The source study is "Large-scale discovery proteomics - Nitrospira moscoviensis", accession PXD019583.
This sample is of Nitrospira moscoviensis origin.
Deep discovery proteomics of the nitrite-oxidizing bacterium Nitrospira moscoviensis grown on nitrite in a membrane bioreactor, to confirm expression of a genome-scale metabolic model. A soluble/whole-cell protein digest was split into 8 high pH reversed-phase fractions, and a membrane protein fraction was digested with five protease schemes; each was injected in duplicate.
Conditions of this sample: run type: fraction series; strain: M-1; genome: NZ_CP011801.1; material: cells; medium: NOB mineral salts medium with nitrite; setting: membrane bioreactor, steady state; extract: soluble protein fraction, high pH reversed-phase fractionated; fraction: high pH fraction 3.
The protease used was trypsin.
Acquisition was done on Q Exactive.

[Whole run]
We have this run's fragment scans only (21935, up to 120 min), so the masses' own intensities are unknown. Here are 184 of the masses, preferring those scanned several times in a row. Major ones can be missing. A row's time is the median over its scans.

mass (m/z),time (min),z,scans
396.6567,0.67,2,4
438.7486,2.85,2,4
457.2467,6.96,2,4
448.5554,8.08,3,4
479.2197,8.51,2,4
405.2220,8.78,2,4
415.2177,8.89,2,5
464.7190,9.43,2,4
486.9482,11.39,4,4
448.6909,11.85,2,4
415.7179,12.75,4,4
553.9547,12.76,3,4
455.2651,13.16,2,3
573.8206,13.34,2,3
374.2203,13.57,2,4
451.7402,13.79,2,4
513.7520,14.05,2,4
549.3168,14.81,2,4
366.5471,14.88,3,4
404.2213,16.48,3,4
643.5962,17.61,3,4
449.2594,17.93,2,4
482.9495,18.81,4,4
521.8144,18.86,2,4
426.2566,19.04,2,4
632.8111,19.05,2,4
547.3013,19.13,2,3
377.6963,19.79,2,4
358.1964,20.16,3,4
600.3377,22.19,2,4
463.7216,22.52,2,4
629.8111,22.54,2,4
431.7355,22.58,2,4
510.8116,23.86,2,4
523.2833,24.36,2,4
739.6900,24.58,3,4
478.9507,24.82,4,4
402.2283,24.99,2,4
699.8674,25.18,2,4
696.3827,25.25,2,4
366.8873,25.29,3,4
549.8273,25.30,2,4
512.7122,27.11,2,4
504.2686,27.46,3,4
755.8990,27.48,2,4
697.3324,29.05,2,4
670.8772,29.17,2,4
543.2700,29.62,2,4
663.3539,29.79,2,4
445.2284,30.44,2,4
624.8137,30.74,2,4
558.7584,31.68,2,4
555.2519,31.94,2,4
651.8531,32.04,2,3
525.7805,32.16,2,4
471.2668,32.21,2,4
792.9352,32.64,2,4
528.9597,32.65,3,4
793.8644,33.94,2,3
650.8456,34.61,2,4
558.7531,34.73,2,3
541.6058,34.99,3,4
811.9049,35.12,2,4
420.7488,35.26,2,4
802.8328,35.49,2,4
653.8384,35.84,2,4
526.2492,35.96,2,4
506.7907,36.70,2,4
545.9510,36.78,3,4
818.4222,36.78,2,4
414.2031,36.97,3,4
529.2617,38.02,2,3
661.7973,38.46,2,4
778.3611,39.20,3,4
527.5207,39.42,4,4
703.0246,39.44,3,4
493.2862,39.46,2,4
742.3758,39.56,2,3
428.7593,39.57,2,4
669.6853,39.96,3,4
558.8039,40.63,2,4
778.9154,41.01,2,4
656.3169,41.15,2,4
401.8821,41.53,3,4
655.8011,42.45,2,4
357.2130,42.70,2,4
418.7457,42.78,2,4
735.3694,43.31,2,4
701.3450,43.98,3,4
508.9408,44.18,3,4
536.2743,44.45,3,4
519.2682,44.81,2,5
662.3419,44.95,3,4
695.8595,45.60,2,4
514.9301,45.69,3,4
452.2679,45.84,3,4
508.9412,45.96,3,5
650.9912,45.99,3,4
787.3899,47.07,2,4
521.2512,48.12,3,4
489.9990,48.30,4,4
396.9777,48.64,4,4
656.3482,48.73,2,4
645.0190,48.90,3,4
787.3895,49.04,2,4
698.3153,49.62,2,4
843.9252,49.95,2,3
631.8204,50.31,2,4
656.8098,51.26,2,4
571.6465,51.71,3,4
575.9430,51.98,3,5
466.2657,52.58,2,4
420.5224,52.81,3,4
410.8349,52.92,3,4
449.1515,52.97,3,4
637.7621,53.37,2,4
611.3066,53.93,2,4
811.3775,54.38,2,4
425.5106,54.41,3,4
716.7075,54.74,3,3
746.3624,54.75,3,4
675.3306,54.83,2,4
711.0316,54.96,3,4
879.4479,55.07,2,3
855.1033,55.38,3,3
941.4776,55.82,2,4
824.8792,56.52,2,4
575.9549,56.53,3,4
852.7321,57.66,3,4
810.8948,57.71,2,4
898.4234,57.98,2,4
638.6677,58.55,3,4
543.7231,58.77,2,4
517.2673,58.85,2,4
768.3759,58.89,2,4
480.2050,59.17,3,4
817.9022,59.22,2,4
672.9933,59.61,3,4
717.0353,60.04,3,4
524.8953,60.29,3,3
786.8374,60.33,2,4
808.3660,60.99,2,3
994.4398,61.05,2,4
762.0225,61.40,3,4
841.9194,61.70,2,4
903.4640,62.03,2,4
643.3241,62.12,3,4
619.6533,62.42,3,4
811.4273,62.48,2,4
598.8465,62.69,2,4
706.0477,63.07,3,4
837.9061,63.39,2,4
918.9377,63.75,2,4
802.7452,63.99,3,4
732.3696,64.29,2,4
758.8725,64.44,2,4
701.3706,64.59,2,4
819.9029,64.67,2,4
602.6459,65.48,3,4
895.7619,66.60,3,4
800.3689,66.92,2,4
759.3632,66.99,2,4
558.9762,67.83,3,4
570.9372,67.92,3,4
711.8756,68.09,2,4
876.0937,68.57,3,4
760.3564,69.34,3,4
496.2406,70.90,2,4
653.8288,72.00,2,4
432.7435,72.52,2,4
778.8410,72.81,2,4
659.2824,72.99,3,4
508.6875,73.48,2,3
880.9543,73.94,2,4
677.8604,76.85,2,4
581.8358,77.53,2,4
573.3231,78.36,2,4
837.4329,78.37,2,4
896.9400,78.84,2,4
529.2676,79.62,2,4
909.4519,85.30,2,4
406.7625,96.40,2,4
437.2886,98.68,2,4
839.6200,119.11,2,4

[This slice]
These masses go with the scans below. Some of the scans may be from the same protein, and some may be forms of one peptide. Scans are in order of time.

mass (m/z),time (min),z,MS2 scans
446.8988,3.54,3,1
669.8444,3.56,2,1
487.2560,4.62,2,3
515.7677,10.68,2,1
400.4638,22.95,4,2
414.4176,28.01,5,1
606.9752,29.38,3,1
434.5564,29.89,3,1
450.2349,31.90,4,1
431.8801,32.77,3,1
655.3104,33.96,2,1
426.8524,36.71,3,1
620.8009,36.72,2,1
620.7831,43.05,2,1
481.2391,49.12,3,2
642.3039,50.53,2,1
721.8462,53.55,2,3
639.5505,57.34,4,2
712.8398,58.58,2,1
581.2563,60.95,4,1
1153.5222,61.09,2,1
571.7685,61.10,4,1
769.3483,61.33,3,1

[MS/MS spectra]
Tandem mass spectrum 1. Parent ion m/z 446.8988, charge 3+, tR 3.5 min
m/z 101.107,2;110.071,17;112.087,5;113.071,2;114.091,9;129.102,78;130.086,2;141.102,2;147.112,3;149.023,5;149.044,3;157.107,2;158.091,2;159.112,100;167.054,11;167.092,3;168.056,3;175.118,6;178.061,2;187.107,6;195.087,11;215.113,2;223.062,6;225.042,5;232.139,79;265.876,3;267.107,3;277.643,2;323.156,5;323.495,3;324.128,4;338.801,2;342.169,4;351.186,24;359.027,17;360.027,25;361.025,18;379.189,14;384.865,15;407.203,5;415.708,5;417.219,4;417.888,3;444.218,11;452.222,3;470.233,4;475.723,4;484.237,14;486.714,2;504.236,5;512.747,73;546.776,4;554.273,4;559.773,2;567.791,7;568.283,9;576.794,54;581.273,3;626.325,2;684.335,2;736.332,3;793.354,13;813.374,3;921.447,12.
Possible peptides:
1. SVKGHETRPDGR | 99%
Source protein: Putative Nitrite oxidoreductase, alpha subunit (NITMOv2_4538, A0A0K2GJY5)
Labelled peaks:
101.107 → immonium K
110.071 → immonium H
112.087 → immonium R-NH3
157.107 → y(1)-H2O+
158.091 → y(1)-NH3+
159.112 → a(2)+
167.092 → internal GH-CO
175.118 → y(1)+
187.107 → b(2)+
195.087 → internal GH
215.113 → y(2)-NH3+
232.139 → y(2)+
267.107 → internal HE
324.128 → internal GHE
342.169 → y(9)+++
351.186 → y(6)++
384.865 → y(10)+++
415.708 → y(7)++
417.888 → y(11)+++
444.218 → y(4)+
452.222 → internal KGHE
470.233 → internal TRPD
475.723 → y(8)-NH3++
484.237 → y(8)++
504.236 → y(9)-NH3++
512.747 → y(9)++
554.273 → b(10)++
567.791 → y(10)-H2O++
568.283 → y(10)-NH3++
576.794 → y(10)++
626.325 → y(11)++
684.335 → y(6)-NH3+
813.374 → y(7)-NH3+

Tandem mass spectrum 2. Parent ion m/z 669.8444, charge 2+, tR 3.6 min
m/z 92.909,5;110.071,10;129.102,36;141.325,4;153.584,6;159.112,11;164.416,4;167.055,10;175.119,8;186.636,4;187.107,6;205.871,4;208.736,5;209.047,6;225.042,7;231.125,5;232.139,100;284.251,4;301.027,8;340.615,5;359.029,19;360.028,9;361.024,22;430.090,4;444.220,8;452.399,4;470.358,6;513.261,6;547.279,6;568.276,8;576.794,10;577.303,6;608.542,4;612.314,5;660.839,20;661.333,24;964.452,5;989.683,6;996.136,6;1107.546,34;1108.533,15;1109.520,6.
The same neutral mass as scan 1, in a different charge state and at about the same time. Shared peaks include scan 1's b(2)+, y(1)+, y(2)+, y(4)+ and y(10)++.
Possible peptides:
1. SVKGHETRPDGR | 90%
Source protein: Putative Nitrite oxidoreductase, alpha subunit (NITMOv2_4538, A0A0K2GJY5)
Labelled peaks:
110.071 → immonium H
159.112 → a(2)+
175.119 → y(1)+
187.107 → b(2)+
232.139 → y(2)+
444.220 → y(4)+
568.276 → y(10)-NH3++
576.794 → y(10)++
660.839 → p-H2O++
661.333 → p-NH3++
1107.546 → b(10)+

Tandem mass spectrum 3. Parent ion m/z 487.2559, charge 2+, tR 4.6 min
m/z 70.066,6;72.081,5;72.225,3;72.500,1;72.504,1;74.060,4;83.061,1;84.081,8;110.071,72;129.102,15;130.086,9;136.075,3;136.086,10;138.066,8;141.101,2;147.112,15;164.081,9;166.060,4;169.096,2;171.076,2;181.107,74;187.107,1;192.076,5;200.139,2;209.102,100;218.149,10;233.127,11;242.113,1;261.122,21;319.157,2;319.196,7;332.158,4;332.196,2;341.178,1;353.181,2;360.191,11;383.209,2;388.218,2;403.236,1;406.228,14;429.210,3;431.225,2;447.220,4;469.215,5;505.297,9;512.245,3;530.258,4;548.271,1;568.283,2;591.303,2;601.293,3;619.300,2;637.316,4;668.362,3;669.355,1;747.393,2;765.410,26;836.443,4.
Possible peptides:
1. HAPYVSTAK | 99%
Source protein: Putative Nitrite oxidoreductase, alpha subunit (NITMOv2_4538, A0A0K2GJY5)
Labelled peaks:
70.066 → immonium P
72.081 → immonium V
74.060 → immonium T
84.081 → immonium K-NH3
110.071 → immonium H
129.102 → y(1)-H2O+
130.086 → y(1)-NH3+
136.075 → immonium Y
141.101 → internal AP-CO
147.112 → y(1)+
169.096 → internal AP
181.107 → a(2)+
187.107 → internal VS
200.139 → y(2)-H2O+
209.102 → b(2)+
218.149 → y(2)+
233.127 → internal PY-CO
261.122 → internal PY
319.157 → b(6)-H2O++
319.196 → y(3)+
332.158 → internal APY
360.191 → internal PYV
383.209 → y(7)++
388.218 → y(4)-H2O+
406.228 → y(4)+
431.225 → internal APYV
447.220 → internal PYVS
469.215 → b(4)+
505.297 → y(5)+
548.271 → internal PYVST
568.283 → b(5)+
668.362 → y(6)+
747.393 → y(7)-H2O+
765.410 → y(7)+
836.443 → y(8)+

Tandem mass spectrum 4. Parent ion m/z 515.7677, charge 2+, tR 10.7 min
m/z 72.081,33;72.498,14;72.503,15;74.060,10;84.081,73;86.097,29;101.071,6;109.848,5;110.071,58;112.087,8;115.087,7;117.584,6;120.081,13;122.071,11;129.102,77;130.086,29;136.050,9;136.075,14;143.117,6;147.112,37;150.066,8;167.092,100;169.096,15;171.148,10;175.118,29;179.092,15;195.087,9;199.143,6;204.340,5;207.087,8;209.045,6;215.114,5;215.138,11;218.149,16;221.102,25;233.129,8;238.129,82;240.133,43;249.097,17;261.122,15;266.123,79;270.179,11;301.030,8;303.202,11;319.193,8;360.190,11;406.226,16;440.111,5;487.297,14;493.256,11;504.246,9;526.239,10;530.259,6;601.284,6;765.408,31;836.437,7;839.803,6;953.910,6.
Possible peptides:
1. (cam)-HAPYVSTAK | 50%
2. H(cam)APYVSTAK | 40%
Source protein: Putative Nitrite oxidoreductase, alpha subunit (NITMOv2_4538, A0A0K2GJY5)
Labelled peaks for the leading candidate:
72.081 → immonium V
74.060 → immonium T
84.081 → immonium K-NH3
110.071 → immonium H
129.102 → y(1)-H2O+
130.086 → y(1)-NH3+
136.075 → immonium Y
147.112 → y(1)+
167.092 → a(1)+
169.096 → internal AP
195.087 → b(1)+
218.149 → y(2)+
233.129 → internal PY-CO
238.129 → a(2)+
261.122 → internal PY
266.123 → b(2)+
319.193 → y(3)+
360.190 → internal PYV
406.226 → y(4)+
526.239 → b(4)+
765.408 → y(7)+
836.437 → y(8)+

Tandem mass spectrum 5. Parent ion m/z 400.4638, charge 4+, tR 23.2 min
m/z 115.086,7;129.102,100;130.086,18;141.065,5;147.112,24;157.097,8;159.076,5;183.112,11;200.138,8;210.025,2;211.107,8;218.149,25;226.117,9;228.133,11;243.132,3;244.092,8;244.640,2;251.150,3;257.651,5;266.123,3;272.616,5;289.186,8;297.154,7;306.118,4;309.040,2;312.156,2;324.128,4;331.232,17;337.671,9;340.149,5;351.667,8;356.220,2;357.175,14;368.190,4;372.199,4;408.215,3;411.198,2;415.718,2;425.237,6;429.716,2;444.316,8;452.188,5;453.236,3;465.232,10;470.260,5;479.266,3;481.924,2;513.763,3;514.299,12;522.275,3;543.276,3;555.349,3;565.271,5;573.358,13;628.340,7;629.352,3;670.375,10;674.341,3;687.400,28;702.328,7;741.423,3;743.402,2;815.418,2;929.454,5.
Possible peptides:
1. GVGEHQLHINPQAAK | 99%
Source protein: Putative Nitrite oxidoreductase, alpha subunit (NITMOv2_4538, A0A0K2GJY5)
Labelled peaks:
129.102 → a(2)+
130.086 → y(1)-NH3+
147.112 → y(1)+
157.097 → b(2)+
200.138 → y(2)-H2O+
218.149 → y(2)+
226.117 → internal PQ
228.133 → internal IN
251.150 → internal LH
257.651 → y(5)++
266.123 → internal HQ
289.186 → y(3)+
297.154 → internal PQA
306.118 → internal GEH-H2O
324.128 → internal GEH
368.190 → internal PQAA
411.198 → internal NPQA
429.716 → b(8)++
452.188 → internal GEHQ
514.299 → y(5)+
543.276 → b(10)++
628.340 → y(6)+
741.423 → y(7)+

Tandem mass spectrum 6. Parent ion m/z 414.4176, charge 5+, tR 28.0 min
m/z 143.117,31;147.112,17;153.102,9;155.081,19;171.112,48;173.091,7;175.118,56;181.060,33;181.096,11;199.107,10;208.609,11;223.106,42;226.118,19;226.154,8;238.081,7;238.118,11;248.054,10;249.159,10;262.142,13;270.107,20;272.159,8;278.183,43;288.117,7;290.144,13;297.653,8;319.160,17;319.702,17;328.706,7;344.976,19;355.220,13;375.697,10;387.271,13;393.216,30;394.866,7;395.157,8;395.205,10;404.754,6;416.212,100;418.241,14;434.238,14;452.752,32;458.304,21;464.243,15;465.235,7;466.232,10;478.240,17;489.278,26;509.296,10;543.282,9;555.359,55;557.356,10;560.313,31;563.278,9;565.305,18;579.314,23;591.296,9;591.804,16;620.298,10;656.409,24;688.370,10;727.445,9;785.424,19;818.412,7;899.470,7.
Possible peptides:
1. TPGVGEHQLHINPQAAKDR | 99%
Source protein: Putative Nitrite oxidoreductase, alpha subunit (NITMOv2_4538, A0A0K2GJY5)
Labelled peaks:
171.112 → a(2)+
175.118 → y(1)+
181.096 → b(2)-H2O+
199.107 → b(2)+
238.118 → b(3)-H2O+
290.144 → y(2)+
393.216 → y(7)++
418.241 → y(3)+
489.278 → y(4)+
543.282 → y(5)-NH3+
560.313 → y(5)+
688.370 → y(6)+
785.424 → y(7)+
899.470 → y(8)+
Probable second peptide in the scan: VATPAVLR/2 at m/z 413.76, with b(3)+ 272.159, y(3)+ 387.271, y(4)+ 458.304, y(5)+ 555.359, y(6)+ 656.409, y(7)+ 727.445

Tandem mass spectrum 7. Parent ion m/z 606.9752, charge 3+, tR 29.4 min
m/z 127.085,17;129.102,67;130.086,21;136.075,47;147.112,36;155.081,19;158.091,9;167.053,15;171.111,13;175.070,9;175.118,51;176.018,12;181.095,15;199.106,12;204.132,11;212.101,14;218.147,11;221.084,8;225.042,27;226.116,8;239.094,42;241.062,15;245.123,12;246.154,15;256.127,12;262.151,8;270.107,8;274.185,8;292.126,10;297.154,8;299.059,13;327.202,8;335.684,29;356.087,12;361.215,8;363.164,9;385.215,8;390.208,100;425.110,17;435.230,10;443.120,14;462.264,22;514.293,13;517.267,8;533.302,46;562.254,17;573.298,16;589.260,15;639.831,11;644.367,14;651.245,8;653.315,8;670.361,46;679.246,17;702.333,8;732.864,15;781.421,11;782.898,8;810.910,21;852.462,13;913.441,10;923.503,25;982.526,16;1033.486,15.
Possible peptides:
1. TPGVGEHQLHINPQAAK and a sodium ion in place of a proton (+21.982 Da), position not fixed by the fragments | 40%
Source protein: Putative Nitrite oxidoreductase, alpha subunit (NITMOv2_4538, A0A0K2GJY5), if the peptide is right
Labelled peaks:
129.102 → y(1)-H2O+
130.086 → y(1)-NH3+
147.112 → y(1)+
171.111 → a(2)+
181.095 → b(2)-H2O+
199.106 → b(2)+
218.147 → y(2)+
256.127 → b(3)+
514.293 → y(5)+
653.315 → b(12)++
732.864 → y(13)++
810.910 → y(15)++

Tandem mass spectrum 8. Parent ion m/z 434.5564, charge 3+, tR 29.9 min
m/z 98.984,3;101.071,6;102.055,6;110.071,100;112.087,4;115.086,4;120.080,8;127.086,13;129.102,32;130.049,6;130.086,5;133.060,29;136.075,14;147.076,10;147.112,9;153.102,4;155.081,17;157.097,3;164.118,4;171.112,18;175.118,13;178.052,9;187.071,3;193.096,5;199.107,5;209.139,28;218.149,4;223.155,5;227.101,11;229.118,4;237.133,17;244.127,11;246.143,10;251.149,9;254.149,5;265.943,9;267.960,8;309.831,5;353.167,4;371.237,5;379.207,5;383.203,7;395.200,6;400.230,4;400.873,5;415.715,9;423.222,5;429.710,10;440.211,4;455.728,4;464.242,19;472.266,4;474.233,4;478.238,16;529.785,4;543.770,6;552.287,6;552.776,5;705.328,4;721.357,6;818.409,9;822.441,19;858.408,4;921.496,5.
Possible peptides:
1. TPGVGEHQLHIN | 70%
Source protein: Putative Nitrite oxidoreductase, alpha subunit (NITMOv2_4538, A0A0K2GJY5), if the peptide is right
Labelled peaks:
101.071 → immonium Q
102.055 → immonium E
110.071 → immonium H
133.060 → y(1)+
171.112 → a(2)+
199.107 → b(2)+
229.118 → y(2)-NH3+
246.143 → y(2)+
254.149 → internal PGV
379.207 → internal HQL
383.203 → y(3)+
400.873 → y(11)+++
440.211 → internal PGVGE
474.233 → y(8)++
543.770 → y(10)-NH3++
552.287 → y(10)++

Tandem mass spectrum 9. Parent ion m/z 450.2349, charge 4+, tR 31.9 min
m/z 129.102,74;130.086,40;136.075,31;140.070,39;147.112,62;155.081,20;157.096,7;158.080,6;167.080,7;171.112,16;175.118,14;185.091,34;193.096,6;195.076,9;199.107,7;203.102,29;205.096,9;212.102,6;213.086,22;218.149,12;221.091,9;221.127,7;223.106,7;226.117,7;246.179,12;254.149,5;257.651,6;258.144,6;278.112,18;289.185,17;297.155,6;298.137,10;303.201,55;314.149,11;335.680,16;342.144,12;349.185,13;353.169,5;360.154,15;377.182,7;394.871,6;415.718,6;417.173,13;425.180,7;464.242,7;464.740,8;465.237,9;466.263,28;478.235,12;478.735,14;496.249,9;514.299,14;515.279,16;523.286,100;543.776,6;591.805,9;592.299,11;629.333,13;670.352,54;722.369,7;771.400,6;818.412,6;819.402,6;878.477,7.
Possible peptides:
1. TPGVGEHQLHIN(deam)PQAAK | 40%
2. TPGVGEHQ(deam)LHINPQAAK | 35%
3. TPGVGEHQLHINPQ(deam)AAK | 10%
Source protein: Putative Nitrite oxidoreductase, alpha subunit (NITMOv2_4538, A0A0K2GJY5)
Labelled peaks for the leading candidate:
129.102 → y(1)-H2O+
130.086 → y(1)-NH3+
147.112 → y(1)+
171.112 → a(2)+
199.107 → b(2)+
218.149 → y(2)+
257.651 → y(5)++
289.185 → y(3)+
514.299 → y(5)+
722.369 → y(13)++

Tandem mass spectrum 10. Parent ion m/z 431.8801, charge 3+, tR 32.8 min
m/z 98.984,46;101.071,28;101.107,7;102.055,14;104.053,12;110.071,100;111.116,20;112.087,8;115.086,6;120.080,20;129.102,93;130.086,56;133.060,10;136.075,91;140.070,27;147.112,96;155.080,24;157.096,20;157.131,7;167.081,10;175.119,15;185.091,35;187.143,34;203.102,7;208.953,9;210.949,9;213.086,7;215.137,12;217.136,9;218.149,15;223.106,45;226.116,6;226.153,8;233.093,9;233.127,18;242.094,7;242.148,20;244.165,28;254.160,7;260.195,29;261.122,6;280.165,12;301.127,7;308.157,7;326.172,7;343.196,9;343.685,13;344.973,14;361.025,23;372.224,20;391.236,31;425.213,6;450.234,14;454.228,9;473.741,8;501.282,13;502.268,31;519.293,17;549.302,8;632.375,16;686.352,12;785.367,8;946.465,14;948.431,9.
Possible peptides:
1. PSYPYHVTMAK | 99%
Source protein: Putative Nitrite oxidoreductase, alpha subunit (NITMOv2_4538, A0A0K2GJY5)
Labelled peaks:
101.107 → immonium K
104.053 → immonium M
110.071 → immonium H
129.102 → y(1)-H2O+
130.086 → y(1)-NH3+
136.075 → immonium Y
147.112 → y(1)+
157.096 → a(2)+
167.081 → b(2)-H2O+
185.091 → b(2)+
218.149 → y(2)+
343.685 → y(6)++
425.213 → y(7)++
450.234 → y(4)+
473.741 → y(8)++
549.302 → y(5)+
686.352 → y(6)+
946.465 → y(8)+

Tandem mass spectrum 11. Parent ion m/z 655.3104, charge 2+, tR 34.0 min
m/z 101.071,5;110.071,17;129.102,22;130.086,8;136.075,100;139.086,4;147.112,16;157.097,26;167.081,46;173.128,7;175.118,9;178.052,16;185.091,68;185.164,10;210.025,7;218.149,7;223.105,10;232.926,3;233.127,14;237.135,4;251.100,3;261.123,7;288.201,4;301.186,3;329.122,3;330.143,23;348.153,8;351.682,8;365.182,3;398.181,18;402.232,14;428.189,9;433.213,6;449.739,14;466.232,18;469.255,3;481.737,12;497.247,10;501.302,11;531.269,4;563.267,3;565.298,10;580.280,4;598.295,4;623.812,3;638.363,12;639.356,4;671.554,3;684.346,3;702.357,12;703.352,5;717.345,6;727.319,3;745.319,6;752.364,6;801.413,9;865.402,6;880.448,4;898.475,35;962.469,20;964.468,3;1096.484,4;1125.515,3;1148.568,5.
Compared with scan 10, this peptide measures about 15.99 Da heavier. Shared peaks include scan 10's b(2)+, y(1)+ and y(2)+. Shifted by that mass, divided by the ion's charge: scan 10's y(4)+ to 466.232, y(5)+ to 565.298, y(6)++ to 351.682, y(7)++ to 433.213, y(8)+ to 962.469.
Possible peptides:
1. PSYPYHVTM(ox)AK | 99%
Source protein: Putative Nitrite oxidoreductase, alpha subunit (NITMOv2_4538, A0A0K2GJY5)
Labelled peaks:
110.071 → immonium H
129.102 → y(1)-H2O+
130.086 → y(1)-NH3+
136.075 → immonium Y
147.112 → y(1)+
157.097 → a(2)+
167.081 → b(2)-H2O+
185.091 → b(2)+
218.149 → y(2)+
223.105 → internal SY-CO
233.127 → internal YP-CO
237.135 → internal HV
251.100 → internal SY
261.123 → internal YP
301.186 → y(3)-CH4SO+
330.143 → b(3)-H2O+
348.153 → b(3)+
351.682 → y(6)++
365.182 → y(3)+
398.181 → internal PYH
402.232 → y(4)-CH4SO+
433.213 → y(7)++
449.739 → y(8)-CH4SO++
466.232 → y(4)+
481.737 → y(8)++
497.247 → internal PYHV
501.302 → y(5)-CH4SO+
531.269 → y(9)-CH4SO++
563.267 → y(9)++
565.298 → y(5)+
598.295 → internal PYHVT
638.363 → y(6)-CH4SO+
684.346 → y(6)-H2O+
702.357 → y(6)+
727.319 → b(6)-H2O+
745.319 → b(6)+
898.475 → y(8)-CH4SO+
962.469 → y(8)+
1148.568 → y(10)-CH4SO+

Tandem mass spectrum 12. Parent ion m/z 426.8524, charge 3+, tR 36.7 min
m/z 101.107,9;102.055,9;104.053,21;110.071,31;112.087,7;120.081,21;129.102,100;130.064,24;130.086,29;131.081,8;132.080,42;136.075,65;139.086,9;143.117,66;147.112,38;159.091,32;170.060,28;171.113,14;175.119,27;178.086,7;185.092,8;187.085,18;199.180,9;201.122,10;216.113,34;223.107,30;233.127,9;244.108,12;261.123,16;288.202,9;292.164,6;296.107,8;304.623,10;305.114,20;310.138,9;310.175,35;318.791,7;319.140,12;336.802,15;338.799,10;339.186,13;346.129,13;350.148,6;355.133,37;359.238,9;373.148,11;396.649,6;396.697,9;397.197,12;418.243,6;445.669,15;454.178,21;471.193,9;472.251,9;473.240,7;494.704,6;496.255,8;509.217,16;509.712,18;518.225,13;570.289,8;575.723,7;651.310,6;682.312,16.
Possible peptides:
1. GWKPSDPYYK with a calcium ion in place of two protons (+37.947 Da); the site is not settled | 90%
Source protein: Putative Nitrite oxidoreductase, alpha subunit (NITMOv2_4538, A0A0K2GJY5)
Labelled peaks:
101.107 → immonium K
129.102 → y(1)-H2O+
130.086 → y(1)-NH3+
136.075 → immonium Y
147.112 → y(1)+
159.091 → immonium W
216.113 → a(2)+
244.108 → b(2)+
292.164 → y(2)-H2O+
310.175 → y(2)+
346.129 → b(6)-H2O++
355.133 → b(6)++
396.649 → y(6)-H2O++
445.669 → y(7)-NH3++
454.178 → y(7)++
473.240 → y(3)+
509.217 → y(8)-H2O++
509.712 → y(8)-NH3++
518.225 → y(8)++
570.289 → y(4)+

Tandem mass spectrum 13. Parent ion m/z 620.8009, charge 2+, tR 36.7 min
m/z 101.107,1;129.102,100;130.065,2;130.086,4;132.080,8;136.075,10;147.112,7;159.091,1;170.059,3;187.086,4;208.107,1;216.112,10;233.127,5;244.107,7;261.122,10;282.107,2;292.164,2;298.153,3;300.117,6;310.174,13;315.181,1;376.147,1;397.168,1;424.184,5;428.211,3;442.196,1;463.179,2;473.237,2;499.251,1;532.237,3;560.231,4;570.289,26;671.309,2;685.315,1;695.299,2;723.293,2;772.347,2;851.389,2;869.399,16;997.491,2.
Compared with scan 12, this peptide measures about 37.95 Da lighter. The peaks in common include that scan's b(2)+, y(1)+, y(2)+, y(3)+ and y(4)+. Shifted by that mass, divided by the ion's charge: scan 12's y(8)++ to 499.251.
Possible peptides:
1. GWKPSDPYYK | 99%
Source protein: Putative Nitrite oxidoreductase, alpha subunit (NITMOv2_4538, A0A0K2GJY5)
Labelled peaks:
101.107 → immonium K
129.102 → y(1)-H2O+
130.086 → y(1)-NH3+
136.075 → immonium Y
147.112 → y(1)+
159.091 → immonium W
216.112 → a(2)+
244.107 → b(2)+
282.107 → internal PSD-H2O
292.164 → y(2)-H2O+
300.117 → internal PSD
310.174 → y(2)+
376.147 → internal DPY
397.168 → internal PSDP
424.184 → internal PYY
428.211 → internal KPSD
463.179 → internal SDPY
473.237 → y(3)+
499.251 → y(8)++
560.231 → internal PSDPY
570.289 → y(4)+
671.309 → b(6)+
685.315 → y(5)+
723.293 → internal PSDPYY
772.347 → y(6)+
851.389 → y(7)-H2O+
869.399 → y(7)+
997.491 → y(8)+

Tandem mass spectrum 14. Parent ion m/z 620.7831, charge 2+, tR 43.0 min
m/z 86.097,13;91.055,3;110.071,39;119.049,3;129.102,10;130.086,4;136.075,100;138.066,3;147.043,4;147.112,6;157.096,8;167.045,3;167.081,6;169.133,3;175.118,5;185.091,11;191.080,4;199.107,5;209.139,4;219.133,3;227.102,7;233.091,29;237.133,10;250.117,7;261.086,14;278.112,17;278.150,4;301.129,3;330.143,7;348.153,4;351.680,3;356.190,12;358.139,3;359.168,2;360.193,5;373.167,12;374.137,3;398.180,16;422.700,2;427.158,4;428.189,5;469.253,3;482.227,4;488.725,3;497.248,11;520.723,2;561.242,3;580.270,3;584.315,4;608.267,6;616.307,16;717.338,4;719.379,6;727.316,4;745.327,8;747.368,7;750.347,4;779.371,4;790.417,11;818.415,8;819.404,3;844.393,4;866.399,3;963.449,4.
Possible peptides:
1. YNPSYPYHVT | 99%
Source protein: Putative Nitrite oxidoreductase, alpha subunit (NITMOv2_4538, A0A0K2GJY5)
Labelled peaks:
110.071 → immonium H
136.075 → immonium Y
157.096 → internal PS-CO
167.081 → internal PS-H2O
185.091 → internal PS
209.139 → internal HV-CO
219.133 → y(2)+
237.133 → internal HV
250.117 → a(2)+
261.086 → b(2)-NH3+
278.112 → b(2)+
301.129 → internal YH
330.143 → internal PSY-H2O
348.153 → internal PSY
356.190 → y(3)+
358.139 → b(3)-NH3+
398.180 → internal PYH
482.227 → y(8)++
497.248 → internal PYHV
561.242 → internal YPYH
608.267 → internal PSYPY
616.307 → y(5)+
745.327 → internal PSYPYH
779.371 → y(6)+
866.399 → y(7)+
963.449 → y(8)+

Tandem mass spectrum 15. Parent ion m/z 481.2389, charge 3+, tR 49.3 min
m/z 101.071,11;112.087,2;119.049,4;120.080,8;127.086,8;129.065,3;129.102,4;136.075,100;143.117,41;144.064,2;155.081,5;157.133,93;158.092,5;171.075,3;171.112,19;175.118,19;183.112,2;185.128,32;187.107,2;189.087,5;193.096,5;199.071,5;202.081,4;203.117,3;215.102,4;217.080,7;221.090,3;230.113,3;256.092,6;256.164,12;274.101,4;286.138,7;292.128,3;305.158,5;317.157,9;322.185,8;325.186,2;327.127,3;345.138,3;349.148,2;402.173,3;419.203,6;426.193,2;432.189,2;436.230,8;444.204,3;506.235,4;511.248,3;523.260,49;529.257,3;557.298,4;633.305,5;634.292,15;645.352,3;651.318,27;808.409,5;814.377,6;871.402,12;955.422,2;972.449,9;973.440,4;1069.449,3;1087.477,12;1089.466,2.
Possible peptides:
1. AIAVDTGYQSNFR | 99%
Source protein: Putative Nitrite oxidoreductase, alpha subunit (NITMOv2_4538, A0A0K2GJY5)
Labelled peaks:
101.071 → immonium Q
112.087 → immonium R-NH3
120.080 → immonium F
136.075 → immonium Y
143.117 → internal AV-CO
157.133 → a(2)+
158.092 → y(1)-NH3+
171.112 → internal AV
175.118 → y(1)+
185.128 → b(2)+
187.107 → internal VD-CO
189.087 → internal DT-CO
193.096 → internal GY-CO
199.071 → internal DT-H2O
202.081 → internal SN
215.102 → internal VD
217.080 → internal DT
221.090 → internal GY
256.092 → internal DTG-H2O
256.164 → b(3)+
274.101 → internal DTG
286.138 → internal AVD
292.128 → internal YQ
305.158 → y(2)-NH3+
317.157 → y(5)-H2O++
322.185 → y(2)+
349.148 → internal GYQ
419.203 → y(3)-NH3+
436.230 → y(3)+
506.235 → y(4)-NH3+
523.260 → y(4)+
633.305 → y(5)-H2O+
634.292 → y(5)-NH3+
651.318 → y(5)+
814.377 → y(6)+
871.402 → y(7)+
955.422 → y(8)-NH3+
972.449 → y(8)+
1087.477 → y(9)+

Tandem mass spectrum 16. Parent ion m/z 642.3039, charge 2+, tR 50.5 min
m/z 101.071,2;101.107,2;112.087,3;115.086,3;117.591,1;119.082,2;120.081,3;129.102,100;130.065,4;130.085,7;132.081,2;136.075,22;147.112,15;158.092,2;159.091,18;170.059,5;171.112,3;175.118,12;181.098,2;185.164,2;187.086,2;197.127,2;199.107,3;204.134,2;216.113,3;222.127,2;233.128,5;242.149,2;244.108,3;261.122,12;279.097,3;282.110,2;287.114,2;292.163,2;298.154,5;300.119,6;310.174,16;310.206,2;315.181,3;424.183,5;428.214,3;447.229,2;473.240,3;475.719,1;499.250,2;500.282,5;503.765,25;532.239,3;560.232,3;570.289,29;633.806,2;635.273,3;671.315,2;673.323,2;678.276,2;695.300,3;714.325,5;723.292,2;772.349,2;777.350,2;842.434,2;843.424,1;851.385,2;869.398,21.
Compared with scan 13, the neutral mass is about 43.01 Da heavier. Recurring here: that scan's y(1)+, y(2)+, y(3)+, y(4)+, y(6)+, y(7)+ and y(8)++. Shifted by that mass: that scan's b(2)+ to 287.114, b(6)+ to 714.325.
Possible peptides:
1. (carb)-GWKPSDPYYK | 90%
Source protein: Putative Nitrite oxidoreductase, alpha subunit (NITMOv2_4538, A0A0K2GJY5)
Labelled peaks:
101.107 → immonium K
129.102 → y(1)-H2O+
130.085 → y(1)-NH3+
136.075 → immonium Y
147.112 → y(1)+
159.091 → immonium W
287.114 → b(2)+
292.163 → y(2)-H2O+
300.119 → internal PSD
310.174 → y(2)+
424.183 → internal PYY
428.214 → internal KPSD
473.240 → y(3)+
499.250 → y(8)++
560.232 → internal PSDPY
570.289 → y(4)+
714.325 → b(6)+
723.292 → internal PSDPYY
772.349 → y(6)+
851.385 → y(7)-H2O+
869.398 → y(7)+

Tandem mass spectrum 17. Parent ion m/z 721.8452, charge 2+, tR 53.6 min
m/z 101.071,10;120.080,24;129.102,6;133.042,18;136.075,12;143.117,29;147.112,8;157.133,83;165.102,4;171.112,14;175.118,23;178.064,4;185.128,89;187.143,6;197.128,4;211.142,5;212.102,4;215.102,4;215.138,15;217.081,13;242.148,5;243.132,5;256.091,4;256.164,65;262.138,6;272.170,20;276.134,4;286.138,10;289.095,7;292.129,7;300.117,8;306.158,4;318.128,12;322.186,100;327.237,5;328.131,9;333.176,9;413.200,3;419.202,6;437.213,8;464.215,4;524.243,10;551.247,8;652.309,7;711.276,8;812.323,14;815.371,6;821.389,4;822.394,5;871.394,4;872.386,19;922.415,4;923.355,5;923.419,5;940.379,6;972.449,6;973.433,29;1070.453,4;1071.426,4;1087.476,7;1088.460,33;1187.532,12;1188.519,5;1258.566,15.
Compared with scan 15, the neutral mass is about 0.98 Da heavier. Recurring here: that scan's b(2)+, b(3)+, y(1)+ and y(2)+. Moved by the same mass: scan 15's y(3)+ to 437.213, y(4)+ to 524.243, y(5)+ to 652.309, y(6)+ to 815.371, y(7)+ to 872.386.
Possible peptides:
1. AIAVDTGYQSN(deam)FR | 99%
Source protein: Putative Nitrite oxidoreductase, alpha subunit (NITMOv2_4538, A0A0K2GJY5)
Labelled peaks:
101.071 → immonium Q
120.080 → immonium F
136.075 → immonium Y
143.117 → internal AV-CO
157.133 → a(2)+
171.112 → internal AV
175.118 → y(1)+
185.128 → b(2)+
215.102 → internal VD
217.081 → internal DT
256.164 → b(3)+
286.138 → internal AVD
292.129 → internal YQ
322.186 → y(2)+
419.202 → y(3)-H2O+
437.213 → y(3)+
524.243 → y(4)+
652.309 → y(5)+
815.371 → y(6)+
872.386 → y(7)+
973.433 → y(8)+
1070.453 → y(9)-H2O+
1071.426 → y(9)-NH3+
1088.460 → y(9)+
1187.532 → y(10)+
1258.566 → y(11)+

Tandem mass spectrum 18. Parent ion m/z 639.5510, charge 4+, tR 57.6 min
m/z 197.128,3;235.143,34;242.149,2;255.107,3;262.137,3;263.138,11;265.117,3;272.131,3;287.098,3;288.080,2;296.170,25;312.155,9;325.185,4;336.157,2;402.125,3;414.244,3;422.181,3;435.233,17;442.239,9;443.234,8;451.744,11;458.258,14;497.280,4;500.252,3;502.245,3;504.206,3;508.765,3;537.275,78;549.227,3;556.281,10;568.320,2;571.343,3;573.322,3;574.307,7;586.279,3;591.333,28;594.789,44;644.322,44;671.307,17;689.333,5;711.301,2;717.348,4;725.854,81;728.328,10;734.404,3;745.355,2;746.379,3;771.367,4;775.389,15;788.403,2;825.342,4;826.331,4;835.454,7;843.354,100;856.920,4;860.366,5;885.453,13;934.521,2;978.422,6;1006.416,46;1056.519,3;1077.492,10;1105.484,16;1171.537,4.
Possible peptides:
1. DRGINDGDYVYVDGNPVDRPYR | 99%
Source protein: Putative Nitrite oxidoreductase, alpha subunit (NITMOv2_4538, A0A0K2GJY5)
Labelled peaks:
197.128 → internal PV
235.143 → internal YV-CO
255.107 → b(2)-NH3+
263.138 → internal YV
272.131 → b(2)+
287.098 → internal NDG
288.080 → internal DGD
296.170 → y(4)++
312.155 → internal PVD
336.157 → b(6)++
402.125 → internal NDGD
414.244 → a(4)+
422.181 → b(8)++
435.233 → y(3)+
442.239 → b(4)+
443.234 → y(7)-NH3++
451.744 → y(7)++
500.252 → y(8)-NH3++
508.765 → y(8)++
537.275 → y(9)++
556.281 → b(5)+
573.322 → y(4)-H2O+
574.307 → y(4)-NH3+
586.279 → y(10)-NH3++
591.333 → y(4)+
594.789 → y(10)++
644.322 → y(11)++
671.307 → b(6)+
689.333 → y(5)-NH3+
711.301 → b(7)-NH3+
725.854 → y(12)++
728.328 → b(7)+
775.389 → y(13)++
788.403 → y(6)-NH3+
825.342 → b(8)-H2O+
826.331 → b(8)-NH3+
843.354 → b(8)+
856.920 → y(14)++
885.453 → y(7)-NH3+
978.422 → a(9)+
1006.416 → b(9)+
1056.519 → y(9)-NH3+
1077.492 → a(10)+
1105.484 → b(10)+
1171.537 → y(10)-NH3+

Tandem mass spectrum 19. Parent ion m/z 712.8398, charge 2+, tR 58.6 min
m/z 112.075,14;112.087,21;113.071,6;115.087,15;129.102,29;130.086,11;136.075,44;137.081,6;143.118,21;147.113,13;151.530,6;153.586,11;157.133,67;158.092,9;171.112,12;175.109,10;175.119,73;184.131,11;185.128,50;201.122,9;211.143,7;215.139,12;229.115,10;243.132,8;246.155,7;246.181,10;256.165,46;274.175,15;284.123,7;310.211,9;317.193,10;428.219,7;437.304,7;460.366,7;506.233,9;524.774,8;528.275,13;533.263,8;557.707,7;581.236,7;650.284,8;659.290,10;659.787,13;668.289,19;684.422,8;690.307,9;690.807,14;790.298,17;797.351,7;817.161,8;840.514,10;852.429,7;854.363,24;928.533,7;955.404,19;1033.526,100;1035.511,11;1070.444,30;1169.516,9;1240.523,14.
Compared with scan 15, this peptide measures about 17.03 Da lighter. Shared peaks include that scan's b(2)+, b(3)+ and y(1)+. Moved by the same mass: scan 15's y(4)+ to 506.233, y(6)+ to 797.351, y(7)+ to 854.363, y(9)+ to 1070.444.
Possible peptides:
1. AIAVDTGYQSN(-nh3)FR | 65%
2. AIAVDTGYQ(-nh3)SNFR | 5%
Source protein: Putative Nitrite oxidoreductase, alpha subunit (NITMOv2_4538, A0A0K2GJY5), if the peptide is right
Labelled peaks for the leading candidate:
112.087 → immonium R-NH3
136.075 → immonium Y
157.133 → a(2)+
158.092 → y(1)-NH3+
175.119 → y(1)+
185.128 → b(2)+
256.165 → b(3)+
506.233 → y(4)+
797.351 → y(6)+
854.363 → y(7)+
1070.444 → y(9)+
1169.516 → y(10)+

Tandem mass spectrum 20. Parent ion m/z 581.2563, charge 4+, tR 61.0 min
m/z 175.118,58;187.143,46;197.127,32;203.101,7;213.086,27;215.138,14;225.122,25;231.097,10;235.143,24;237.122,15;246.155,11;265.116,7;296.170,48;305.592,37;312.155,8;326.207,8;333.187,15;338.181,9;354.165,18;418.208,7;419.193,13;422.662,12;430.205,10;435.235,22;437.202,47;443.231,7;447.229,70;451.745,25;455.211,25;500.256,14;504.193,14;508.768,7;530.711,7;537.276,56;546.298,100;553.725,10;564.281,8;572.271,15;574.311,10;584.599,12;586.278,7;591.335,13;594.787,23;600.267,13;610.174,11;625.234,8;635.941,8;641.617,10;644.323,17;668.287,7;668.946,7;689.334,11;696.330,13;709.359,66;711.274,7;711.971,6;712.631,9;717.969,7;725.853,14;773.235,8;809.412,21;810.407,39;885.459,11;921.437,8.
Compared with scan 18, the neutral mass is about 233.18 Da lighter. Shared peaks include that scan's y(4)+, y(4)++, y(7)++, y(8)++, y(9)++, y(10)++, y(11)++ and y(12)++. Shifted by that mass: that scan's b(8)+ to 610.174 (b(6)+ here), b(9)+ to 773.235 (b(7)+ here).
Possible peptides:
1. GINDGDYVYVDGNPVDRPYR and a calcium ion in place of two protons (+37.947 Da), position not fixed by the fragments | 90%
Source protein: Putative Nitrite oxidoreductase, alpha subunit (NITMOv2_4538, A0A0K2GJY5)
Labelled peaks:
175.118 → y(1)+
296.170 → y(4)++
312.155 → internal PVD
338.181 → y(2)+
418.208 → y(3)-NH3+
435.235 → y(3)+
443.231 → y(7)-NH3++
451.745 → y(7)++
500.256 → y(8)-NH3++
508.768 → y(8)++
537.276 → y(9)++
574.311 → y(4)-NH3+
586.278 → y(10)-NH3++
591.335 → y(4)+
594.787 → y(10)++
610.174 → b(6)+
644.323 → y(11)++
689.334 → y(5)-NH3+
717.969 → y(18)+++
725.853 → y(12)++
773.235 → b(7)+
885.459 → y(7)-NH3+

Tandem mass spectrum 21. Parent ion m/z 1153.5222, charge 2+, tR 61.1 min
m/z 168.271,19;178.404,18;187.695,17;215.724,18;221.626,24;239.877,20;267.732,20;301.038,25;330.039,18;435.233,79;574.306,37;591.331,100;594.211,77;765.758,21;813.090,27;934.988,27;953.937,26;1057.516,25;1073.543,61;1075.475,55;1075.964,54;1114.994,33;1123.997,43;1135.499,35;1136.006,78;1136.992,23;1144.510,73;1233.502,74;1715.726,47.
Possible peptides:
1. GINDGDYVYVDGNPVDRPYR + a sodium ion in place of a proton (+21.982 Da) (site open) | 40%
Source protein: Putative Nitrite oxidoreductase, alpha subunit (NITMOv2_4538, A0A0K2GJY5), if the peptide is right
Labelled peaks:
435.233 → y(3)+
574.306 → y(4)-NH3+
591.331 → y(4)+
594.211 → b(6)+
1073.543 → y(9)+
1144.510 → p-H2O++
1233.502 → b(11)+
1715.726 → b(16)+

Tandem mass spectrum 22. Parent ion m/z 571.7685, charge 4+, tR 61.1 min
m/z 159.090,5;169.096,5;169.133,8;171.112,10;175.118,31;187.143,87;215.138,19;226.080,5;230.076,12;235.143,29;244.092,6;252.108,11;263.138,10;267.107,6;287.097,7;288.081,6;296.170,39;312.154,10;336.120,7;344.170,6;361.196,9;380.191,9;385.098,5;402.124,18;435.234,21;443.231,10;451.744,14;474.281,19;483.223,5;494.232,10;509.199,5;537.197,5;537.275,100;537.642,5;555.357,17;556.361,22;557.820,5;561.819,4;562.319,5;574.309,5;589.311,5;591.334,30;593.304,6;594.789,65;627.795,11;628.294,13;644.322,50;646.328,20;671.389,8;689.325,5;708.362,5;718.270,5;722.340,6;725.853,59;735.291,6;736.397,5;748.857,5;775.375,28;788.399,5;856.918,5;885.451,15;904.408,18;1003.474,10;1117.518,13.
Compared with scan 20, the neutral mass is about 37.95 Da lighter. Recurring here: that scan's y(3)+, y(4)+, y(4)++, y(7)++, y(9)++, y(10)++, y(11)++ and y(12)++. Shifted by that mass: scan 20's b(7)+ to 735.291.
Possible peptides:
1. GINDGDYVYVDGNPVDRPYR | 99%
Source protein: Putative Nitrite oxidoreductase, alpha subunit (NITMOv2_4538, A0A0K2GJY5)
Labelled peaks:
171.112 → b(2)+
175.118 → y(1)+
230.076 → internal ND
235.143 → internal YV-CO
263.138 → internal YV
287.097 → internal NDG
288.081 → internal DGD
296.170 → y(4)++
312.154 → internal PVD
336.120 → internal GDY
402.124 → internal NDGD
435.234 → y(3)+
443.231 → y(7)-NH3++
451.744 → y(7)++
537.275 → y(9)++
574.309 → y(4)-NH3+
591.334 → y(4)+
594.789 → y(10)++
644.322 → y(11)++
718.270 → b(7)-NH3+
725.853 → y(12)++
735.291 → b(7)+
788.399 → y(6)-NH3+
856.918 → y(14)++
885.451 → y(7)-NH3+
Probable second peptide in the scan: TLLEHNVEEGDIWR/3 at m/z 570.95, with b(2)+ 215.138, y(2)+ 361.196, y(3)+ 474.281, y(5)+ 646.328, b(6)+ 708.362, y(6)+ 775.375, y(7)+ 904.408, y(8)+ 1003.474, y(9)+ 1117.518

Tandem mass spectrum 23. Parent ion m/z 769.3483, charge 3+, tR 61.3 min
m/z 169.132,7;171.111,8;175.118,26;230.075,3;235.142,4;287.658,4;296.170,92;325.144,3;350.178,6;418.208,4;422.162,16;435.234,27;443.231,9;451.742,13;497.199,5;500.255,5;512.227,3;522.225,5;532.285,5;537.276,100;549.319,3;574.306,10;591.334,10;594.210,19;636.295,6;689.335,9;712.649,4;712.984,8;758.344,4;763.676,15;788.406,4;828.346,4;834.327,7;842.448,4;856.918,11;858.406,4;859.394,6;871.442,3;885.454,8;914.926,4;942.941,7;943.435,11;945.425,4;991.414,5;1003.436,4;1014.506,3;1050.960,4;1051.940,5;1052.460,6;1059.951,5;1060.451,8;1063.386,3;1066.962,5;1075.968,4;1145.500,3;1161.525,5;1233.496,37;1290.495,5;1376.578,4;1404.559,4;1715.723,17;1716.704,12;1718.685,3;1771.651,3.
Possible peptides:
1. GINDGDYVYVDGNPVDRPYR with a sodium ion in place of a proton (+21.982 Da); the site is not settled | 40%
Source protein: Putative Nitrite oxidoreductase, alpha subunit (NITMOv2_4538, A0A0K2GJY5), if the peptide is right
Labelled peaks:
171.111 → b(2)+
175.118 → y(1)+
287.658 → y(4)-NH3++
296.170 → y(4)++
418.208 → y(3)-NH3+
422.162 → b(4)+
435.234 → y(3)+
443.231 → y(7)-NH3++
451.742 → y(7)++
500.255 → y(8)-NH3++
537.276 → y(9)++
574.306 → y(4)-NH3+
591.334 → y(4)+
594.210 → b(6)+
689.335 → y(5)-NH3+
712.649 → y(18)+++
712.984 → y(18)+++ 13C
763.676 → p-NH3+++
788.406 → y(6)-NH3+
856.918 → y(14)++
885.454 → y(7)-NH3+
942.941 → y(16)++
943.435 → y(16)++ 13C
1059.951 → y(18)-NH3++
1060.451 → y(18)-NH3++ 13C
1233.496 → b(11)+
1404.559 → b(13)+

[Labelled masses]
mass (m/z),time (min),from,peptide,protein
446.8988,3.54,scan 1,SVKGHETRPDGR,"Putative Nitrite oxidoreductase, alpha subunit (A0A0K2GJY5)"
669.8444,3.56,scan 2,SVKGHETRPDGR,"Putative Nitrite oxidoreductase, alpha subunit (A0A0K2GJY5)"
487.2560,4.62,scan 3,HAPYVSTAK,"Putative Nitrite oxidoreductase, alpha subunit (A0A0K2GJY5)"
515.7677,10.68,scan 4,(cam)-HAPYVSTAK (site uncertain),"Putative Nitrite oxidoreductase, alpha subunit (A0A0K2GJY5)"
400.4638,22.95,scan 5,GVGEHQLHINPQAAK,"Putative Nitrite oxidoreductase, alpha subunit (A0A0K2GJY5)"
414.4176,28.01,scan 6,TPGVGEHQLHINPQAAKDR,"Putative Nitrite oxidoreductase, alpha subunit (A0A0K2GJY5)"
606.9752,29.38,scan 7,TPGVGEHQLHINPQAAK with a sodium ion in place of a proton (+21.982 Da) (unlocalised) (only a guess),"Putative Nitrite oxidoreductase, alpha subunit (A0A0K2GJY5), if the peptide is right"
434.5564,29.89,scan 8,TPGVGEHQLHIN (uncertain),"Putative Nitrite oxidoreductase, alpha subunit (A0A0K2GJY5), if the peptide is right"
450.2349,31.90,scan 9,TPGVGEHQLHIN(deam)PQAAK (site uncertain),"Putative Nitrite oxidoreductase, alpha subunit (A0A0K2GJY5)"
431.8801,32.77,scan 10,PSYPYHVTMAK,"Putative Nitrite oxidoreductase, alpha subunit (A0A0K2GJY5)"
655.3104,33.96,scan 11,PSYPYHVTM(ox)AK,"Putative Nitrite oxidoreductase, alpha subunit (A0A0K2GJY5)"
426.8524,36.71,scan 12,GWKPSDPYYK with a calcium ion in place of two protons (+37.947 Da); the site is not settled,"Putative Nitrite oxidoreductase, alpha subunit (A0A0K2GJY5)"
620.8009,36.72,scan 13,GWKPSDPYYK,"Putative Nitrite oxidoreductase, alpha subunit (A0A0K2GJY5)"
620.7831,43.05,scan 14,YNPSYPYHVT,"Putative Nitrite oxidoreductase, alpha subunit (A0A0K2GJY5)"
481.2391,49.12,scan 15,AIAVDTGYQSNFR,"Putative Nitrite oxidoreductase, alpha subunit (A0A0K2GJY5)"
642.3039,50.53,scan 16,(carb)-GWKPSDPYYK,"Putative Nitrite oxidoreductase, alpha subunit (A0A0K2GJY5)"
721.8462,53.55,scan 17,AIAVDTGYQSN(deam)FR,"Putative Nitrite oxidoreductase, alpha subunit (A0A0K2GJY5)"
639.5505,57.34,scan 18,DRGINDGDYVYVDGNPVDRPYR,"Putative Nitrite oxidoreductase, alpha subunit (A0A0K2GJY5)"
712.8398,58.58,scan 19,AIAVDTGYQSN(-nh3)FR (uncertain),"Putative Nitrite oxidoreductase, alpha subunit (A0A0K2GJY5), if the peptide is right"
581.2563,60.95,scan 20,GINDGDYVYVDGNPVDRPYR with a calcium ion in place of two protons (+37.947 Da) (unlocalised),"Putative Nitrite oxidoreductase, alpha subunit (A0A0K2GJY5)"
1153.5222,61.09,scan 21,GINDGDYVYVDGNPVDRPYR + a sodium ion in place of a proton (+21.982 Da) (site open) (only a guess),"Putative Nitrite oxidoreductase, alpha subunit (A0A0K2GJY5), if the peptide is right"
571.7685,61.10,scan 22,GINDGDYVYVDGNPVDRPYR,"Putative Nitrite oxidoreductase, alpha subunit (A0A0K2GJY5)"
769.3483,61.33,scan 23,"GINDGDYVYVDGNPVDRPYR and a sodium ion in place of a proton (+21.982 Da), position not fixed by the fragments (only a guess)","Putative Nitrite oxidoreductase, alpha subunit (A0A0K2GJY5), if the peptide is right"

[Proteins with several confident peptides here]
- Scans 1, 2, 3, 4, 5, 6, 9, 10, 11, 12, 13, 14, 15, 16, 17, 18, 20 and 22: 11 peptides of Putative Nitrite oxidoreductase, alpha subunit (NITMOv2_4538, A0A0K2GJY5). These scans cover residues 945-993 and 1003-1049 of its 1145 residues. Scans 7, 8, 19, 21 and 23 may belong here too.